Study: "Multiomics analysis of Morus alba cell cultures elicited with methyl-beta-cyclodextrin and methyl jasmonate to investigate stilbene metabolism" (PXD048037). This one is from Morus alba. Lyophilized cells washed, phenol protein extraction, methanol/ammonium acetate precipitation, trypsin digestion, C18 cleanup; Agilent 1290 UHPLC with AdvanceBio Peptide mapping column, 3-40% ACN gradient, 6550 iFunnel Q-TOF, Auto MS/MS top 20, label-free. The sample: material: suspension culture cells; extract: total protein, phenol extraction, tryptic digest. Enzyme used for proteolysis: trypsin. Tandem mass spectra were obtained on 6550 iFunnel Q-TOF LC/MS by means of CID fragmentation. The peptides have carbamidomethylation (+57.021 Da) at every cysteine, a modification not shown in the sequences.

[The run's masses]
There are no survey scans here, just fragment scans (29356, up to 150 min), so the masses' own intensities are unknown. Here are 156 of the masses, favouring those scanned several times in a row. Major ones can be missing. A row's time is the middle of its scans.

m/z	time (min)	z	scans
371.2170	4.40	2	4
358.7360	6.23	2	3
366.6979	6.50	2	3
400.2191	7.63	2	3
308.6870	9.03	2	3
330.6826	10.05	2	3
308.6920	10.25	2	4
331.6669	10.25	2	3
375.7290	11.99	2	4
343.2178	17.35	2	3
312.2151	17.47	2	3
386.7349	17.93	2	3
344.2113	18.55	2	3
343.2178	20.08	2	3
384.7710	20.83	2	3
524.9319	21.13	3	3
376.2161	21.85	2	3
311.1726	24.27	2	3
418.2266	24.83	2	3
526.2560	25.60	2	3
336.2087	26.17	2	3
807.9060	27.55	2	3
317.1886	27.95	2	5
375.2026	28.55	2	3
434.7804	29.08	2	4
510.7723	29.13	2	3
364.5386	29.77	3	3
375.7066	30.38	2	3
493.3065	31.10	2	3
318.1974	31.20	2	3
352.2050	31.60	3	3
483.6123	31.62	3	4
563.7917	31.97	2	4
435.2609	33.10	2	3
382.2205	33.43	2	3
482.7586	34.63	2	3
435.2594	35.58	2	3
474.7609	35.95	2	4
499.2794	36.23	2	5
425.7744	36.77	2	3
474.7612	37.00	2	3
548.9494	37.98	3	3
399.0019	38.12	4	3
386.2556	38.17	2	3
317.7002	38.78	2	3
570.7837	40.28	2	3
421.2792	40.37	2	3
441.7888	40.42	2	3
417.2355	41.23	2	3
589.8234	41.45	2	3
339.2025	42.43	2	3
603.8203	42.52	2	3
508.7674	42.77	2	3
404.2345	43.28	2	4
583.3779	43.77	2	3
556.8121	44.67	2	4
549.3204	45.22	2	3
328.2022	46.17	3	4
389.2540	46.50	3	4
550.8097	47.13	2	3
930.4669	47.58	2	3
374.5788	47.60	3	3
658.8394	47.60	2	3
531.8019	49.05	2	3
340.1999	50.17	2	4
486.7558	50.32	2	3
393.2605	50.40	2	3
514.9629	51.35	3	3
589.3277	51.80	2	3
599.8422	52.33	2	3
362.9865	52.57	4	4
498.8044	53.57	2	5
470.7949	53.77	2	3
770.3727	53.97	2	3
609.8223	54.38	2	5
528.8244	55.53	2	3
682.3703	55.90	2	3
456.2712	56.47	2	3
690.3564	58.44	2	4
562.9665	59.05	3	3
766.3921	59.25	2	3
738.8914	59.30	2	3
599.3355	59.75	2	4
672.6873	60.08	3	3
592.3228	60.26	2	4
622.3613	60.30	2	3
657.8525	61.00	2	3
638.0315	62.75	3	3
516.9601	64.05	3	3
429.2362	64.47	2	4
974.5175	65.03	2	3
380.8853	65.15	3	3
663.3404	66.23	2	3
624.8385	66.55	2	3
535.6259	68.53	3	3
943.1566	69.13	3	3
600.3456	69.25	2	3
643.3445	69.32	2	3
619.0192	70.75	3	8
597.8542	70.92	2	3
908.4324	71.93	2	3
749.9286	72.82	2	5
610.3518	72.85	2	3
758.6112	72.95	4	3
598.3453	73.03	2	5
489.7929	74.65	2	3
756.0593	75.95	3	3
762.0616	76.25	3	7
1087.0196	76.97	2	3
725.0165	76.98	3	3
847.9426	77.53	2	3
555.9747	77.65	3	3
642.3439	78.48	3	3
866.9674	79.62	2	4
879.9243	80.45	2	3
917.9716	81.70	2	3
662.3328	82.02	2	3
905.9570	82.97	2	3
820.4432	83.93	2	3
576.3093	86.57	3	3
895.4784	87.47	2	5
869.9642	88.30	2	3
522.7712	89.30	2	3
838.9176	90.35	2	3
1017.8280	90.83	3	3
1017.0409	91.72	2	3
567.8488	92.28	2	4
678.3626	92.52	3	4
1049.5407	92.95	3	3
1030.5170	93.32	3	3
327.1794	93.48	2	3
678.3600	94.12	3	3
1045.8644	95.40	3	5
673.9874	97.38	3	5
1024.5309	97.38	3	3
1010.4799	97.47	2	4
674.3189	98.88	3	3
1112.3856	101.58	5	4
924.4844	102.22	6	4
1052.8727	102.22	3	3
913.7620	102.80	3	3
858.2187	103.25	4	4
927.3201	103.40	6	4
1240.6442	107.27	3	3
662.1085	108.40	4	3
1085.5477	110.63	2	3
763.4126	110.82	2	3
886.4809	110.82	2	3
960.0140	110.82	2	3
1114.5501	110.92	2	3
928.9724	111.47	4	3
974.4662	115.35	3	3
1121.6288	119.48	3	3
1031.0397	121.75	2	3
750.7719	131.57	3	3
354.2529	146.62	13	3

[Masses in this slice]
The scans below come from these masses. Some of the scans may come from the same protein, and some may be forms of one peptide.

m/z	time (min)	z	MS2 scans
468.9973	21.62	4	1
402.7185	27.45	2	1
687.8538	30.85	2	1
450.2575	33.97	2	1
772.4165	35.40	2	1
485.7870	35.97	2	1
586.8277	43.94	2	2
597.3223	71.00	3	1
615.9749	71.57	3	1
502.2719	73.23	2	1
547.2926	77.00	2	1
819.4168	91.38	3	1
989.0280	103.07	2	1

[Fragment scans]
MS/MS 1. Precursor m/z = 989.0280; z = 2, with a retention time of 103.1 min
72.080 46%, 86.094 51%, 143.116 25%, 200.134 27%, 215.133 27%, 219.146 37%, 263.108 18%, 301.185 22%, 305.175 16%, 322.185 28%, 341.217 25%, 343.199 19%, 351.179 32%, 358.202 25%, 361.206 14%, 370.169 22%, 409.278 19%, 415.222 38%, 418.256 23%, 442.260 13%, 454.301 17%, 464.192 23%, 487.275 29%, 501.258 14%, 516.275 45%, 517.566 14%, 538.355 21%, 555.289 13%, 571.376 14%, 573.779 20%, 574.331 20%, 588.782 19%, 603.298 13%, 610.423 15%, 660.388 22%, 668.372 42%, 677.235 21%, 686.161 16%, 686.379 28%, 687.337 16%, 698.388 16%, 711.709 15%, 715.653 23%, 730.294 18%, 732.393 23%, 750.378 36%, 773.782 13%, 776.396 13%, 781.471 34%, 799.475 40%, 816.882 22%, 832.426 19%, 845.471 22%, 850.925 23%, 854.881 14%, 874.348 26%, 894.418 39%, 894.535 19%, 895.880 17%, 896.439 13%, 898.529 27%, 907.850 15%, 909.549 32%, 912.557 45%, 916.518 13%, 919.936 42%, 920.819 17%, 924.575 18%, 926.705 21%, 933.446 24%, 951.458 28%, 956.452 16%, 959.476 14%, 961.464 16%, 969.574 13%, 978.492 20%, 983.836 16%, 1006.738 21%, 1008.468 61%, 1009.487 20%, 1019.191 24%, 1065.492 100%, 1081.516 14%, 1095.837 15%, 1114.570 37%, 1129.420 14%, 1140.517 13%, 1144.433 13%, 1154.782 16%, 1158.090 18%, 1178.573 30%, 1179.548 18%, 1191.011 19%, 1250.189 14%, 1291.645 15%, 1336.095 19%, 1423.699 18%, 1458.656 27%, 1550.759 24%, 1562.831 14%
Ions assigned:
301.185	y3
358.202	y4
415.222	y5
516.275	y6
603.298	y7
750.378	y8
894.418	y10
951.458	y11
1008.468	y12
1065.492	y13
1178.573	y14
1291.645	y15
1550.759	y17
832.426	y18++
686.379	b6
799.475	b7
912.557	b8
969.574	b9
1562.831	b16
933.446	y11-H2O
409.278	b4-H2O
668.372	b6-H2O
781.471	b7-H2O
894.535	b8-H2O
341.217	internal VIQ
442.260	internal TVIQ
72.080	immonium V
86.094	immonium L/I
Putative peptide: LTVIQMLLGGGGSFSTGGPGK, probability 0.99
From: Complex III subunit II (a-MPP, Q948V5, Morus alba)

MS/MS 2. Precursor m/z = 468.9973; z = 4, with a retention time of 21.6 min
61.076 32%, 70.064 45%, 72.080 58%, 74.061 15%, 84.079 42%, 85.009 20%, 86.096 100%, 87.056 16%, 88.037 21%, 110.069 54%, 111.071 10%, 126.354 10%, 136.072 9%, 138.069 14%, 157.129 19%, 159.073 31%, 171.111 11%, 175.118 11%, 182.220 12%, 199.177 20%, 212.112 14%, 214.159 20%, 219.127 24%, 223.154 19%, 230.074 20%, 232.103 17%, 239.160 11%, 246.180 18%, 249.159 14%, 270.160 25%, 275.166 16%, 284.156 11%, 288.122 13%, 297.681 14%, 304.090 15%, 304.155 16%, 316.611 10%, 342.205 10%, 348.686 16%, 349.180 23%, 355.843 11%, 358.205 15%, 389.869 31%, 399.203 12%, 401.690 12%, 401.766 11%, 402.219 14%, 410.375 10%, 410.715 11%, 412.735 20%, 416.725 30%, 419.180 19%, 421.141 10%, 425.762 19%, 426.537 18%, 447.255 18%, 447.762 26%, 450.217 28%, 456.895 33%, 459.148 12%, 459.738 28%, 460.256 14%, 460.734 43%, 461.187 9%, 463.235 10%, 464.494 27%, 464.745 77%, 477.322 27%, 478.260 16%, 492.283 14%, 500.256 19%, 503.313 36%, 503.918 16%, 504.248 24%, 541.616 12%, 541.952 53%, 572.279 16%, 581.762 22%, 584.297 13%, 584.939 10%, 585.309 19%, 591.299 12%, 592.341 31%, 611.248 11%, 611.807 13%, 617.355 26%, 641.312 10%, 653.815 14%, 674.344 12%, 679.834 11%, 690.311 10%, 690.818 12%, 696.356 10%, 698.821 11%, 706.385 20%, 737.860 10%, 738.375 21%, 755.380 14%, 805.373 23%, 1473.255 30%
Ions assigned:
175.118	y1
399.203	y3
500.256	y4
348.686	y6++
412.735	y7++
584.297	y10++
389.869	y10+++
641.312	y11++
698.821	y12++
755.380	y13++
503.918	y13+++
541.616	y14+++
477.322	b4
239.160	b4++
592.341	b5
706.385	b6
410.715	b7++
690.311	y12-NH3++
223.154	a2
464.494	precursor-H2O++++
464.745	precursor-NH3++++
70.064	immonium P
72.080	immonium V
84.079	immonium K-NH3
86.096	immonium L/I
87.056	immonium N
110.069	immonium H
111.071	immonium H isotope
504.248	y13+++ isotope
690.818	y12-NH3++ isotope
Putative peptide: HILLDNNDNKPVTHSR, probability 0.99
From: YTH domain-containing family protein (L484_003931, W9QYM7, Morus notabilis)

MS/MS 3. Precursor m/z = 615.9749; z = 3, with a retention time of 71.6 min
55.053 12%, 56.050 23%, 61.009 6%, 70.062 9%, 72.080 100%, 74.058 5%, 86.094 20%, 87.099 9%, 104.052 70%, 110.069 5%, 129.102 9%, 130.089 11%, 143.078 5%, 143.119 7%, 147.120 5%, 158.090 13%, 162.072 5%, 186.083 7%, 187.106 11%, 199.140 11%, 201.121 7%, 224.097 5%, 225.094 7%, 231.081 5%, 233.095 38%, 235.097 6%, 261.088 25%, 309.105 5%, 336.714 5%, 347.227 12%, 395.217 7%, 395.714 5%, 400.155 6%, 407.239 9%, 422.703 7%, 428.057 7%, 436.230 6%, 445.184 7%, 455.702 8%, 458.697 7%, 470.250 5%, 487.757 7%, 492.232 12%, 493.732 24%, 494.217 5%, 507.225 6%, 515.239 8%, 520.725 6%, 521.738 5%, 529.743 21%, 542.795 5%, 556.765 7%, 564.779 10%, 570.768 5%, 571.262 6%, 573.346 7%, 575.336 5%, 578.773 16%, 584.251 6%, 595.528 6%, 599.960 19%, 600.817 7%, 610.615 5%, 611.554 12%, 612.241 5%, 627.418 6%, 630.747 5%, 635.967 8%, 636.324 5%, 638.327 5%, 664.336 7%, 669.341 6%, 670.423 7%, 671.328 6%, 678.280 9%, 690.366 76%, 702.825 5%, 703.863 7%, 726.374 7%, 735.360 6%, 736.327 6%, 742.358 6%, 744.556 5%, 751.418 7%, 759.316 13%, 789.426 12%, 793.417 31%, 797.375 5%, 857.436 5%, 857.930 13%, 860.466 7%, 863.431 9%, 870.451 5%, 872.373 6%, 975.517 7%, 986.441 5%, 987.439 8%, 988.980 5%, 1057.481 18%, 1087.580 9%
Ions assigned:
347.227	y3
575.336	y5
690.366	y6
789.426	y7
395.217	y7++
860.466	y8
487.757	y9++
1087.580	y10
793.417	y14++
857.930	y15++
261.088	b2
612.241	b5
759.316	b6
986.441	b8
493.732	b8++
1057.481	b9
578.773	b10++
129.102	y1-H2O
130.089	y1-NH3
735.360	y13-NH3++
520.725	b9-NH3++
233.095	a2
201.121	internal VT
72.080	immonium V
86.094	immonium L/I
104.052	immonium M
110.069	immonium H
Putative peptide: MEVDHFLNAVDEVTVK, probability 0.99
From: Complex III subunit II (a-MPP, Q948V5, Morus alba)

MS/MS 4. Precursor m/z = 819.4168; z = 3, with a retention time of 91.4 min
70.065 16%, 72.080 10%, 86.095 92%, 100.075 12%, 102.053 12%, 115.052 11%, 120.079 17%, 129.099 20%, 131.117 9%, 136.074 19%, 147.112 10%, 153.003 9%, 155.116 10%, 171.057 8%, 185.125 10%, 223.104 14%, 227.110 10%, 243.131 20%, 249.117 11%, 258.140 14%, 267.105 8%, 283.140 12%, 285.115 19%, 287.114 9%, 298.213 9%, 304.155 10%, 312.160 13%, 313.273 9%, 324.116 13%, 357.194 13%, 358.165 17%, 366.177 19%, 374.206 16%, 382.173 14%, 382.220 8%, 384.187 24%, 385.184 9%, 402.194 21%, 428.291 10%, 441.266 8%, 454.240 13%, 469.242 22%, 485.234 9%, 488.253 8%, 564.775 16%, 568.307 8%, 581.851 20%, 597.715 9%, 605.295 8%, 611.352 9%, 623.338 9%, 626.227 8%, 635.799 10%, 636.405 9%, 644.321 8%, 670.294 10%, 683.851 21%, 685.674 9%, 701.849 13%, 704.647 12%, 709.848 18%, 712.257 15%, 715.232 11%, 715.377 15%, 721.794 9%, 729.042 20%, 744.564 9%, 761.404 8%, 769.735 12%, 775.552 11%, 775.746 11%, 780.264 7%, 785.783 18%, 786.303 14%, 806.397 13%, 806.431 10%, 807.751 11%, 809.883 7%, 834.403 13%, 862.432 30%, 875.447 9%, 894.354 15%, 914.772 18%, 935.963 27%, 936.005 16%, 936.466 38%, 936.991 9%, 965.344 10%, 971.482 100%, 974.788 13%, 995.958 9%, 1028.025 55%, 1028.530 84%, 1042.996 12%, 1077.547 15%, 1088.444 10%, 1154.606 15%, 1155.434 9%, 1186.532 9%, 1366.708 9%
Ions assigned:
806.431	y6
1154.606	y9
1366.708	y11
683.851	y11++
862.432	y14++
935.963	y15++
971.482	y16++
1028.025	y17++
1077.547	y18++
115.052	b2
402.194	b5
285.115	b4-H2O
384.187	b5-H2O
568.307	b7-H2O
715.377	b8-H2O
70.065	immonium P
72.080	immonium V
86.095	immonium L/I
120.079	immonium F
136.074	immonium Y
936.466	y15++ isotope
1028.530	y17++ isotope
Putative peptide: GGSTVIAFIEDPDGYKFELLER, probability 0.90
From: Lactoylglutathione lyase (L484_003661, W9RWM6, Morus notabilis)

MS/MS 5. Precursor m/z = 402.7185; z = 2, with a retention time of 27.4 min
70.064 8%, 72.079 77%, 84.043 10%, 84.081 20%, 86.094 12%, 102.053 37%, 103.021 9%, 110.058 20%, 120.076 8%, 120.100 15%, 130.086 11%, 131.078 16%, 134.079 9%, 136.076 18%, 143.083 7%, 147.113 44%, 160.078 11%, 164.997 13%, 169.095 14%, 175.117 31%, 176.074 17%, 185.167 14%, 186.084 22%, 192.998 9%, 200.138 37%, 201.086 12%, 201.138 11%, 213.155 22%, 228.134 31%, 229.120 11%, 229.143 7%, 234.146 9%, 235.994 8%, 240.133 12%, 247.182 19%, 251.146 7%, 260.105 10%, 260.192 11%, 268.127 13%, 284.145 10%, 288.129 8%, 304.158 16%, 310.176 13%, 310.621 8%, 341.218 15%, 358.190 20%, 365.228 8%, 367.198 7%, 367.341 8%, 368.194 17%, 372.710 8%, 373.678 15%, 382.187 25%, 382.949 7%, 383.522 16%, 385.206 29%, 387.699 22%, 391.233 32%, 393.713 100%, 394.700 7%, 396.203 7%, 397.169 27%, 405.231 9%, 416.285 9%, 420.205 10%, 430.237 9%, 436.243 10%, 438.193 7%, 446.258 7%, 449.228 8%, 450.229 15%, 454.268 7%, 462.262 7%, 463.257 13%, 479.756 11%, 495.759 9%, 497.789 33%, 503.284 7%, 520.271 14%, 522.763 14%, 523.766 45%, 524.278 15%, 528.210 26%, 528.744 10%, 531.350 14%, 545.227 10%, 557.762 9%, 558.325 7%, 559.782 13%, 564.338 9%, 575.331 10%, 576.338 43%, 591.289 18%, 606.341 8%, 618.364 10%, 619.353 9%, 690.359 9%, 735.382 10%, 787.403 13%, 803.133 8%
Ions assigned:
147.113	y1
260.192	y2
391.233	y3
520.271	y4
619.353	y5
310.176	y5++
186.084	b2
545.227	b5
130.086	y1-NH3
268.127	b3-NH3
397.169	b4-NH3
528.210	b5-NH3
393.713	precursor-H2O++
72.079	immonium V
84.043	immonium E-H2O
84.081	immonium K-NH3
86.094	immonium L/I
102.053	immonium E
Putative peptide: QGVEMLK, probability 0.95
From: YTH domain-containing family protein (L484_003931, W9QYM7, Morus notabilis)

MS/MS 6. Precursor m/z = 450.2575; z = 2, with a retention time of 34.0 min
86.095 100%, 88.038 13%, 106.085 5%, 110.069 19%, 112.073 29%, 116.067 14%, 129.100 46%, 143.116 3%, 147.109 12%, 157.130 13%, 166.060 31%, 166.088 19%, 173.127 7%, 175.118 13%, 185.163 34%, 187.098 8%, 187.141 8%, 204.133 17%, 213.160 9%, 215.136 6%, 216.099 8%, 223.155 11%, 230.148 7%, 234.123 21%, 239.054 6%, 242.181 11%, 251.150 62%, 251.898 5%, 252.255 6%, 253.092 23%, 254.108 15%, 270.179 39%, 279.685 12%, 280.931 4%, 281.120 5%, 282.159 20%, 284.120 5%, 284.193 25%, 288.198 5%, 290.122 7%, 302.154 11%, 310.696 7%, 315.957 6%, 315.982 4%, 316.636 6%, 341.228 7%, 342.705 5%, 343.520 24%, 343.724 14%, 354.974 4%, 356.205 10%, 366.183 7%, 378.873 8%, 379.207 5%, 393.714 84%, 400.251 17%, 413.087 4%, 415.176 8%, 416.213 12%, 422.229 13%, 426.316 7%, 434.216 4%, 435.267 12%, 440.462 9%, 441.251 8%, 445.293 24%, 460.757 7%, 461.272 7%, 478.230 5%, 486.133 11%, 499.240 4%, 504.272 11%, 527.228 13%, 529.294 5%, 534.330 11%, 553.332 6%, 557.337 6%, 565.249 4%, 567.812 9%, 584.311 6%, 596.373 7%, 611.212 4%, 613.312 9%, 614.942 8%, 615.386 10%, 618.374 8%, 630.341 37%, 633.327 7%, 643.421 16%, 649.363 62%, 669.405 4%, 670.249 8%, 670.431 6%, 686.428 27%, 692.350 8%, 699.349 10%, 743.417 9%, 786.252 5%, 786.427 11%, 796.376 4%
Ions assigned:
175.118	y1
288.198	y2
435.267	y3
534.330	y4
649.363	y5
786.427	y6
393.714	y6++
251.150	b2
366.183	b3
223.155	a2
441.251	precursor-H2O++
86.095	immonium L/I
88.038	immonium D
110.069	immonium H
Putative peptide: IHDVFIR, probability 0.99
From: Putative aldo-keto reductase 1 (L484_024588, W9RQW4, Morus notabilis)

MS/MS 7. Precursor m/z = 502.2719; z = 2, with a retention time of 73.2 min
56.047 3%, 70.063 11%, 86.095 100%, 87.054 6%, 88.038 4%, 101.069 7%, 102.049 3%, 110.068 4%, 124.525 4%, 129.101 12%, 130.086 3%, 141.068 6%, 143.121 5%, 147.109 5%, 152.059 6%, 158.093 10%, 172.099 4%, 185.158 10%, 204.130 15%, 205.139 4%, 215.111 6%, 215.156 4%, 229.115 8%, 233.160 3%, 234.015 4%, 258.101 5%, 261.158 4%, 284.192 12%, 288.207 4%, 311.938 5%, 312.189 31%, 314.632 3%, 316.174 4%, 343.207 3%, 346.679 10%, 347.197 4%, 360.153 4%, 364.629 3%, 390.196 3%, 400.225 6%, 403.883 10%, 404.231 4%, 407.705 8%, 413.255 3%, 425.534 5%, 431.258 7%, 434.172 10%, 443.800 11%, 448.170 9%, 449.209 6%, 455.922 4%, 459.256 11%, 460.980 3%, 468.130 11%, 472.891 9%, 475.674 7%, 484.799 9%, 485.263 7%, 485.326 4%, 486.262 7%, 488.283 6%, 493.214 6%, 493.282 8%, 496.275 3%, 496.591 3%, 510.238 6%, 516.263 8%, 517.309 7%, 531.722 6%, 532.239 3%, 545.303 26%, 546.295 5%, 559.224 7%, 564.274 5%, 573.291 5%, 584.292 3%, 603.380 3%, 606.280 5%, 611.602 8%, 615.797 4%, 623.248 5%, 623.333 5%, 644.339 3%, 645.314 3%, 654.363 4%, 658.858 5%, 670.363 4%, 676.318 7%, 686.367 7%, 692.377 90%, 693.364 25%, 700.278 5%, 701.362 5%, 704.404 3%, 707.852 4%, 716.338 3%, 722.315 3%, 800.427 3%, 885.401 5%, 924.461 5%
Ions assigned:
288.207	y2
488.283	y4
229.115	b2
360.153	b3
516.263	b4
645.314	b5
716.338	b6
158.093	y1-NH3
86.095	immonium L/I
88.038	immonium D
Putative peptide: IDMREAIR, probability 0.85; alternatively none of these, probability 0.15
From: Putative inactive leucine-rich repeat receptor-like protein kinase (L484_003547, W9RE89, Morus notabilis)

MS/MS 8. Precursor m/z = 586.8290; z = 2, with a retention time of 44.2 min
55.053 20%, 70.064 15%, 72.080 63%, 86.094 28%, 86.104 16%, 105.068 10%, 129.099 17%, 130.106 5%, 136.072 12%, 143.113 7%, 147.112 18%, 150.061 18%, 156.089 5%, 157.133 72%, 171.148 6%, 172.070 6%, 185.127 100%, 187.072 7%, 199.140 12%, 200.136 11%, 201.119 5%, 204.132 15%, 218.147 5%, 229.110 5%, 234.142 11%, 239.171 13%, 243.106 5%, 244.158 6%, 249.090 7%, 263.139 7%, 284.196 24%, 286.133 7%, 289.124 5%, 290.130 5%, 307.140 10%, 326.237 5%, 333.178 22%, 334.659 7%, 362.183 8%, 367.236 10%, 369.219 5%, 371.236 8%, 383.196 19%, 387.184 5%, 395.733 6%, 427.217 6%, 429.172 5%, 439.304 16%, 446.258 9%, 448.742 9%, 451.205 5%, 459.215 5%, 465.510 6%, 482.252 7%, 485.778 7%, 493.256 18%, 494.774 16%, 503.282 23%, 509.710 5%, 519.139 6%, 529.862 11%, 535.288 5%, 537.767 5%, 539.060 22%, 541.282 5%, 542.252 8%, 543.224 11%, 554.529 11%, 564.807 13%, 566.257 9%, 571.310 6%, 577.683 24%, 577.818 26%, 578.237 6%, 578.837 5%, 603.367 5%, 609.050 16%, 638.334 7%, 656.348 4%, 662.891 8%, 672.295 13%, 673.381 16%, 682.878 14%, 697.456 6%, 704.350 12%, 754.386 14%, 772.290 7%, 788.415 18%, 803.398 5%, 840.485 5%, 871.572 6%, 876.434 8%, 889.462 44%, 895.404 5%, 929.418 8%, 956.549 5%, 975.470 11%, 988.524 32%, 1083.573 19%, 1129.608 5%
Ions assigned:
147.112	y1
204.132	y2
333.178	y3
446.258	y4
503.282	y5
673.381	y7
788.415	y8
889.462	y9
988.524	y10
494.774	y10++
185.127	b2
284.196	b3
571.310	b6
840.485	b9
656.348	y7-NH3
367.236	b4-H2O
482.252	b5-H2O
157.133	a2
577.818	precursor-H2O++
187.072	internal DA
387.184	internal VTDA
72.080	immonium V
86.094	immonium L/I
Putative peptide: ALVTDAVGIEGK, probability 0.99
From: ATP-dependent Clp protease proteolytic subunit (L484_018097, W9QVJ2, Morus notabilis)

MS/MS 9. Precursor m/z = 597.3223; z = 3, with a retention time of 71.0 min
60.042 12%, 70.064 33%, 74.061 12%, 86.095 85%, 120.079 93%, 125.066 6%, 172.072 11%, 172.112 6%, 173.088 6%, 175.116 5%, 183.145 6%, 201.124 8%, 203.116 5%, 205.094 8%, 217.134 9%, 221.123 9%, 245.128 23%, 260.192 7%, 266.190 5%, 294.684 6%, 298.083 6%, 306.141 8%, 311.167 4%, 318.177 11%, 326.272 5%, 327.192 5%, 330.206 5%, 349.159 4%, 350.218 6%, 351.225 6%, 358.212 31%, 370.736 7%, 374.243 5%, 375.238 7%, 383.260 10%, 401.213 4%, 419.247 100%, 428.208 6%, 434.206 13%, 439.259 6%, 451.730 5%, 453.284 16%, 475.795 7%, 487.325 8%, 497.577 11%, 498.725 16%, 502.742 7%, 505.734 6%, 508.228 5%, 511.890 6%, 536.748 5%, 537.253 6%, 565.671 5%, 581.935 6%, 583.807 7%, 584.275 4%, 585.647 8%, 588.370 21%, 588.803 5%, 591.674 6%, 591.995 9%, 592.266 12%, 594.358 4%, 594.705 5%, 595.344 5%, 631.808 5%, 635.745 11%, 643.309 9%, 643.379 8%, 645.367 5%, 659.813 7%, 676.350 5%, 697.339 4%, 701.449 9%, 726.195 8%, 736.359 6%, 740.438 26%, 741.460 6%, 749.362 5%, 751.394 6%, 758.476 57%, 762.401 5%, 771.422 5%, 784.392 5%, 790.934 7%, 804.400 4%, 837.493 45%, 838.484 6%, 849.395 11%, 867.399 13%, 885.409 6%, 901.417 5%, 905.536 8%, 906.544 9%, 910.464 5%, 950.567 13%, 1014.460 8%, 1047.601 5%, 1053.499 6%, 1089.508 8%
Ions assigned:
74.061	y1++
260.192	y2
374.243	y3
487.325	y4
588.370	y5
701.449	y6
351.225	y6++
758.476	y7
905.536	y8
453.284	y8++
350.218	b3
697.339	b6
885.409	b8
1089.508	b10
741.460	y7-NH3
370.736	y7-H2O++
867.399	b8-H2O
434.206	b8-H2O++
1014.460	b9-H2O
643.309	b12-H2O++
86.095	immonium L/I
120.079	immonium F
906.544	y8 isotope
Putative peptide: LVHEMSSTFGLTLNLK, probability 0.99
From: YTH domain-containing family protein (L484_003931, W9QYM7, Morus notabilis)

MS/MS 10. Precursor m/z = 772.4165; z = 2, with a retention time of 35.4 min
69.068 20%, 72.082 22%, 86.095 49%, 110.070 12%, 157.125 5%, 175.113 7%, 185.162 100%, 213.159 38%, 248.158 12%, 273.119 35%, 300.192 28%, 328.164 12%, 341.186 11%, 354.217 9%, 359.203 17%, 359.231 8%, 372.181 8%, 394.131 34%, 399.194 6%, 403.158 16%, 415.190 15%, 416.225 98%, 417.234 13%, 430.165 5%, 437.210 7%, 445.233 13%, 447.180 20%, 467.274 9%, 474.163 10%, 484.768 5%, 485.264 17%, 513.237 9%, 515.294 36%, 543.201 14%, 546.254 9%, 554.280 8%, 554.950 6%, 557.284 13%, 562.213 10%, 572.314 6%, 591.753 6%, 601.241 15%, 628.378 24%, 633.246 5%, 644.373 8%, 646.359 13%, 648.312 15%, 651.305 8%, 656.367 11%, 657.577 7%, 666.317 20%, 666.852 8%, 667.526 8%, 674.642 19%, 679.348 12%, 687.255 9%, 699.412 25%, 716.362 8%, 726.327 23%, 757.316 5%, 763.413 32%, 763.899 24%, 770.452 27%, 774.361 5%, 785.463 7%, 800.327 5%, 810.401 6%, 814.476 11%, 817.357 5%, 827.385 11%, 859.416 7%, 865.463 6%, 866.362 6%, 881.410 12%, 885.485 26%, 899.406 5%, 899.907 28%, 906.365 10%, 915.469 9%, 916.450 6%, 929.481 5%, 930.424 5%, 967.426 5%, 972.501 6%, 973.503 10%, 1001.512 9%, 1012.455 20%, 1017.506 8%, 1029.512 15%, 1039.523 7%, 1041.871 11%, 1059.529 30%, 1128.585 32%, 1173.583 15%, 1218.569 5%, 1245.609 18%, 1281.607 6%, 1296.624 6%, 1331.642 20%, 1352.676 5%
Ions assigned:
359.203	y3
416.225	y4
515.294	y5
628.378	y6
699.412	y7
770.452	y8
885.485	y9
972.501	y10
1059.529	y11
1173.583	y12
1331.642	y14
213.159	b2
300.192	b3
485.264	b5
572.314	b6
774.361	b8
916.450	b10
1029.512	b11
1128.585	b12
341.186	y3-H2O
399.194	y4-NH3
827.385	b9-H2O
899.406	b10-NH3
1352.676	b15-NH3
185.162	a2
763.413	precursor-H2O++
763.899	precursor-NH3++
273.119	internal SAN
72.082	immonium V
86.095	immonium L/I
Putative peptide: IVSANSSDAAIVGPSR, probability 0.90
From: YTH domain-containing family protein (L484_003931, W9QYM7, Morus notabilis)

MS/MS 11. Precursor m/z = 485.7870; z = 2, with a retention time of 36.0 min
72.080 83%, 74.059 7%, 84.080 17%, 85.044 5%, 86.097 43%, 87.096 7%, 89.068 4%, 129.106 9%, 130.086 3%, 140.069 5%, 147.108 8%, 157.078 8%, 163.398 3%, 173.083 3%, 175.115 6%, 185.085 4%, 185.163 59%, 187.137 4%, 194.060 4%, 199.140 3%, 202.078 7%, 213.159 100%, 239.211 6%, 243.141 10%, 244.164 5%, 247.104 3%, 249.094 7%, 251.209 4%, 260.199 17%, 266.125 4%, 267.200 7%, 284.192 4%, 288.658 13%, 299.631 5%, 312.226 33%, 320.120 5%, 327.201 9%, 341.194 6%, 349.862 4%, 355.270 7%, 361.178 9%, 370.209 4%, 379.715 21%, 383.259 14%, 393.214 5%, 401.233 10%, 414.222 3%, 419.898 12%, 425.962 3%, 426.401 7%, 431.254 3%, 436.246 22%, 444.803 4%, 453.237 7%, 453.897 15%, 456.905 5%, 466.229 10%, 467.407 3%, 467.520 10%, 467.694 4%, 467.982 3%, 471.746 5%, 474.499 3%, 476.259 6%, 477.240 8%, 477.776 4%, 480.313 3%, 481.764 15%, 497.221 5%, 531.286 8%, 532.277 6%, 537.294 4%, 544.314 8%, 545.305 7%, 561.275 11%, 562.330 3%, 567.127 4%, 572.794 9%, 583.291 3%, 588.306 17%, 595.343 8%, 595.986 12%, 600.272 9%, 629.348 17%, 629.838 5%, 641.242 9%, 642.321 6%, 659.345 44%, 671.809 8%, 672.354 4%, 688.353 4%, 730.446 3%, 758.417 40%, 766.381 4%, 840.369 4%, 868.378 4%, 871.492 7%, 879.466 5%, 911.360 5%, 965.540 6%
Ions assigned:
175.115	y1
361.178	y3
531.286	y5
588.306	y6
659.345	y7
758.417	y8
379.715	y8++
871.492	y9
436.246	y9++
213.159	b2
312.226	b3
383.259	b4
642.321	y7-NH3
185.163	a2
355.270	a4
72.080	immonium V
86.097	immonium L/I
Putative peptide: VLVAGGLGER, probability 0.99
From: UDP-sugar pyrophospharylase (L484_003831, W9QCQ5, Morus notabilis)

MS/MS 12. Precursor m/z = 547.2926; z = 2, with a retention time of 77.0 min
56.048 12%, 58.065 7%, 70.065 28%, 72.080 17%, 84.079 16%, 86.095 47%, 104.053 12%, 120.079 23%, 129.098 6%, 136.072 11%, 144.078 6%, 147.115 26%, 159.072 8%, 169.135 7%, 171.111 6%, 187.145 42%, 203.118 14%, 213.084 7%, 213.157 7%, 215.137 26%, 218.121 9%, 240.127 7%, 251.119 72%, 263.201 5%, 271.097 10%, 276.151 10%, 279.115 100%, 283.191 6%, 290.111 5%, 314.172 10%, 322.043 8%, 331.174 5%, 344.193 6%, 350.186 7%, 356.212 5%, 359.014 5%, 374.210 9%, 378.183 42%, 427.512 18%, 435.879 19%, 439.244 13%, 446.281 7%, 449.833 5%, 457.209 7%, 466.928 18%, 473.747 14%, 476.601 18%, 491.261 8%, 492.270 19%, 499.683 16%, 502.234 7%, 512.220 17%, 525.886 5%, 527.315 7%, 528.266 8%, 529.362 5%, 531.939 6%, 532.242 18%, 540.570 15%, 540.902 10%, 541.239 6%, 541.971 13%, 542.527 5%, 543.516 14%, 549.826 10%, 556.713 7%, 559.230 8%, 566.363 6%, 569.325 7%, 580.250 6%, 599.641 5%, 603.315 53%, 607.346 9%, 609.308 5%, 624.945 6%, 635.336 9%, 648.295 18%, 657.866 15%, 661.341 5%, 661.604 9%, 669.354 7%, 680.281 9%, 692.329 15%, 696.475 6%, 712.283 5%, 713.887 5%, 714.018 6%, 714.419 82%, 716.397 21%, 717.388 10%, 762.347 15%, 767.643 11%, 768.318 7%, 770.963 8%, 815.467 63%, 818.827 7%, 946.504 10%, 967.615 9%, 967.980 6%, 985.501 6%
Ions assigned:
603.315	y5
716.397	y6
815.467	y7
946.504	y8
279.115	b2
378.183	b3
374.210	y3-NH3
251.119	a2
350.186	a3
457.209	internal IPDM
70.065	immonium P
72.080	immonium V
84.079	immonium K-NH3
86.095	immonium L/I
104.053	immonium M
120.079	immonium F
Putative peptide: FMVIPDMLK, probability 0.99
From: Small nuclear ribonucleoprotein Sm D3 (L484_024844, W9RJ38, Morus notabilis)

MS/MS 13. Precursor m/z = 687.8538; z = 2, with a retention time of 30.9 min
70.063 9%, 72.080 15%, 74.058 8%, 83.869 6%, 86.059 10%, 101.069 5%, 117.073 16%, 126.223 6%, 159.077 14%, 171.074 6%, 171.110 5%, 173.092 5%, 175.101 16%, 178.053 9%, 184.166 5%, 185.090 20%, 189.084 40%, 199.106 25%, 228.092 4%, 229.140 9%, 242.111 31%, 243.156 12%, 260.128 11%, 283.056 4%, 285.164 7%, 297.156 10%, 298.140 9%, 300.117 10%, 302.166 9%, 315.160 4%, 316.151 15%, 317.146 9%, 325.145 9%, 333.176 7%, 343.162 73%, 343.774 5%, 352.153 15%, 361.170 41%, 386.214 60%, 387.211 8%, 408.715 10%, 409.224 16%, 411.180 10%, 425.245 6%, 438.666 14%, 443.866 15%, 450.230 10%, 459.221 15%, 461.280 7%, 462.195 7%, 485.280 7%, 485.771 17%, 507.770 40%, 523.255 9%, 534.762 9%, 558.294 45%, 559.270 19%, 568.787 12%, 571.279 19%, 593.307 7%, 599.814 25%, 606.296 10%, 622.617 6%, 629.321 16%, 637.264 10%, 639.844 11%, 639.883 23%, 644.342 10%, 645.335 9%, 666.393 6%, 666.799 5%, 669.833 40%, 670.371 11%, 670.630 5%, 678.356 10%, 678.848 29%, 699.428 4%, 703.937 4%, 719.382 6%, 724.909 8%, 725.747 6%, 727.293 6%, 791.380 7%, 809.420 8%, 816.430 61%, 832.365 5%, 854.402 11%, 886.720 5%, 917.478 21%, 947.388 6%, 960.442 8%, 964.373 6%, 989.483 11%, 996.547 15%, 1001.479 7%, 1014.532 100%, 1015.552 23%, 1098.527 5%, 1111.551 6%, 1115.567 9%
Ions assigned:
386.214	y3
485.280	y4
719.382	y6
816.430	y7
408.715	y7++
917.478	y8
1014.532	y9
507.770	y9++
1115.567	y10
558.294	y10++
159.077	b2
361.170	b4
559.270	b6
989.483	b10
599.814	y11-H2O++
242.111	b3-H2O
343.162	b4-H2O
333.176	a4
678.848	precursor-H2O++
171.074	internal ST-H2O
171.110	internal TP-CO
189.084	internal ST
199.106	internal TP
70.063	immonium P
72.080	immonium V
Putative peptide: ASTTPTPAYVPNR, probability 0.99
From: Putative G3BP-like protein (L484_019077, W9S1W5, Morus notabilis)

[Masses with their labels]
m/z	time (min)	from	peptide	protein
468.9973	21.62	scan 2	HILLDNNDNKPVTHSR	YTH domain-containing family protein (W9QYM7)
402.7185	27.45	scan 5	QGVEMLK	YTH domain-containing family protein (W9QYM7)
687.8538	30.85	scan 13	ASTTPTPAYVPNR	Putative G3BP-like protein (W9S1W5)
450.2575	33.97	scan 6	IHDVFIR	Putative aldo-keto reductase 1 (W9RQW4)
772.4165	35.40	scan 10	IVSANSSDAAIVGPSR	YTH domain-containing family protein (W9QYM7)
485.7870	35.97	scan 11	VLVAGGLGER	UDP-sugar pyrophospharylase (W9QCQ5)
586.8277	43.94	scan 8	ALVTDAVGIEGK	ATP-dependent Clp protease proteolytic subunit (W9QVJ2)
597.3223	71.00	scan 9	LVHEMSSTFGLTLNLK	YTH domain-containing family protein (W9QYM7)
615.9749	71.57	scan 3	MEVDHFLNAVDEVTVK	a-MPP
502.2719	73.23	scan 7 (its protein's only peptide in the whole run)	IDMREAIR	Putative inactive leucine-rich repeat receptor-like protein kinase (W9RE89) (rests on one peptide)
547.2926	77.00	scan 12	FMVIPDMLK	Small nuclear ribonucleoprotein Sm D3 (W9RJ38)
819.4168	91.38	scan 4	GGSTVIAFIEDPDGYKFELLER	Lactoylglutathione lyase (W9RWM6)
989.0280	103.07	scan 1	LTVIQMLLGGGGSFSTGGPGK	a-MPP

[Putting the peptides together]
- Scans 1 and 3: 2 peptides of Complex III subunit II (a-MPP, Q948V5, Morus alba). These scans cover residues 328-348 and 453-468 of its 506 residues.
- Scans 2, 5, 9 and 10: 4 peptides of YTH domain-containing family protein (L484_003931, W9QYM7, Morus notabilis). These scans cover residues 39-54, 460-475, 484-490 and 535-550 of its 613 residues.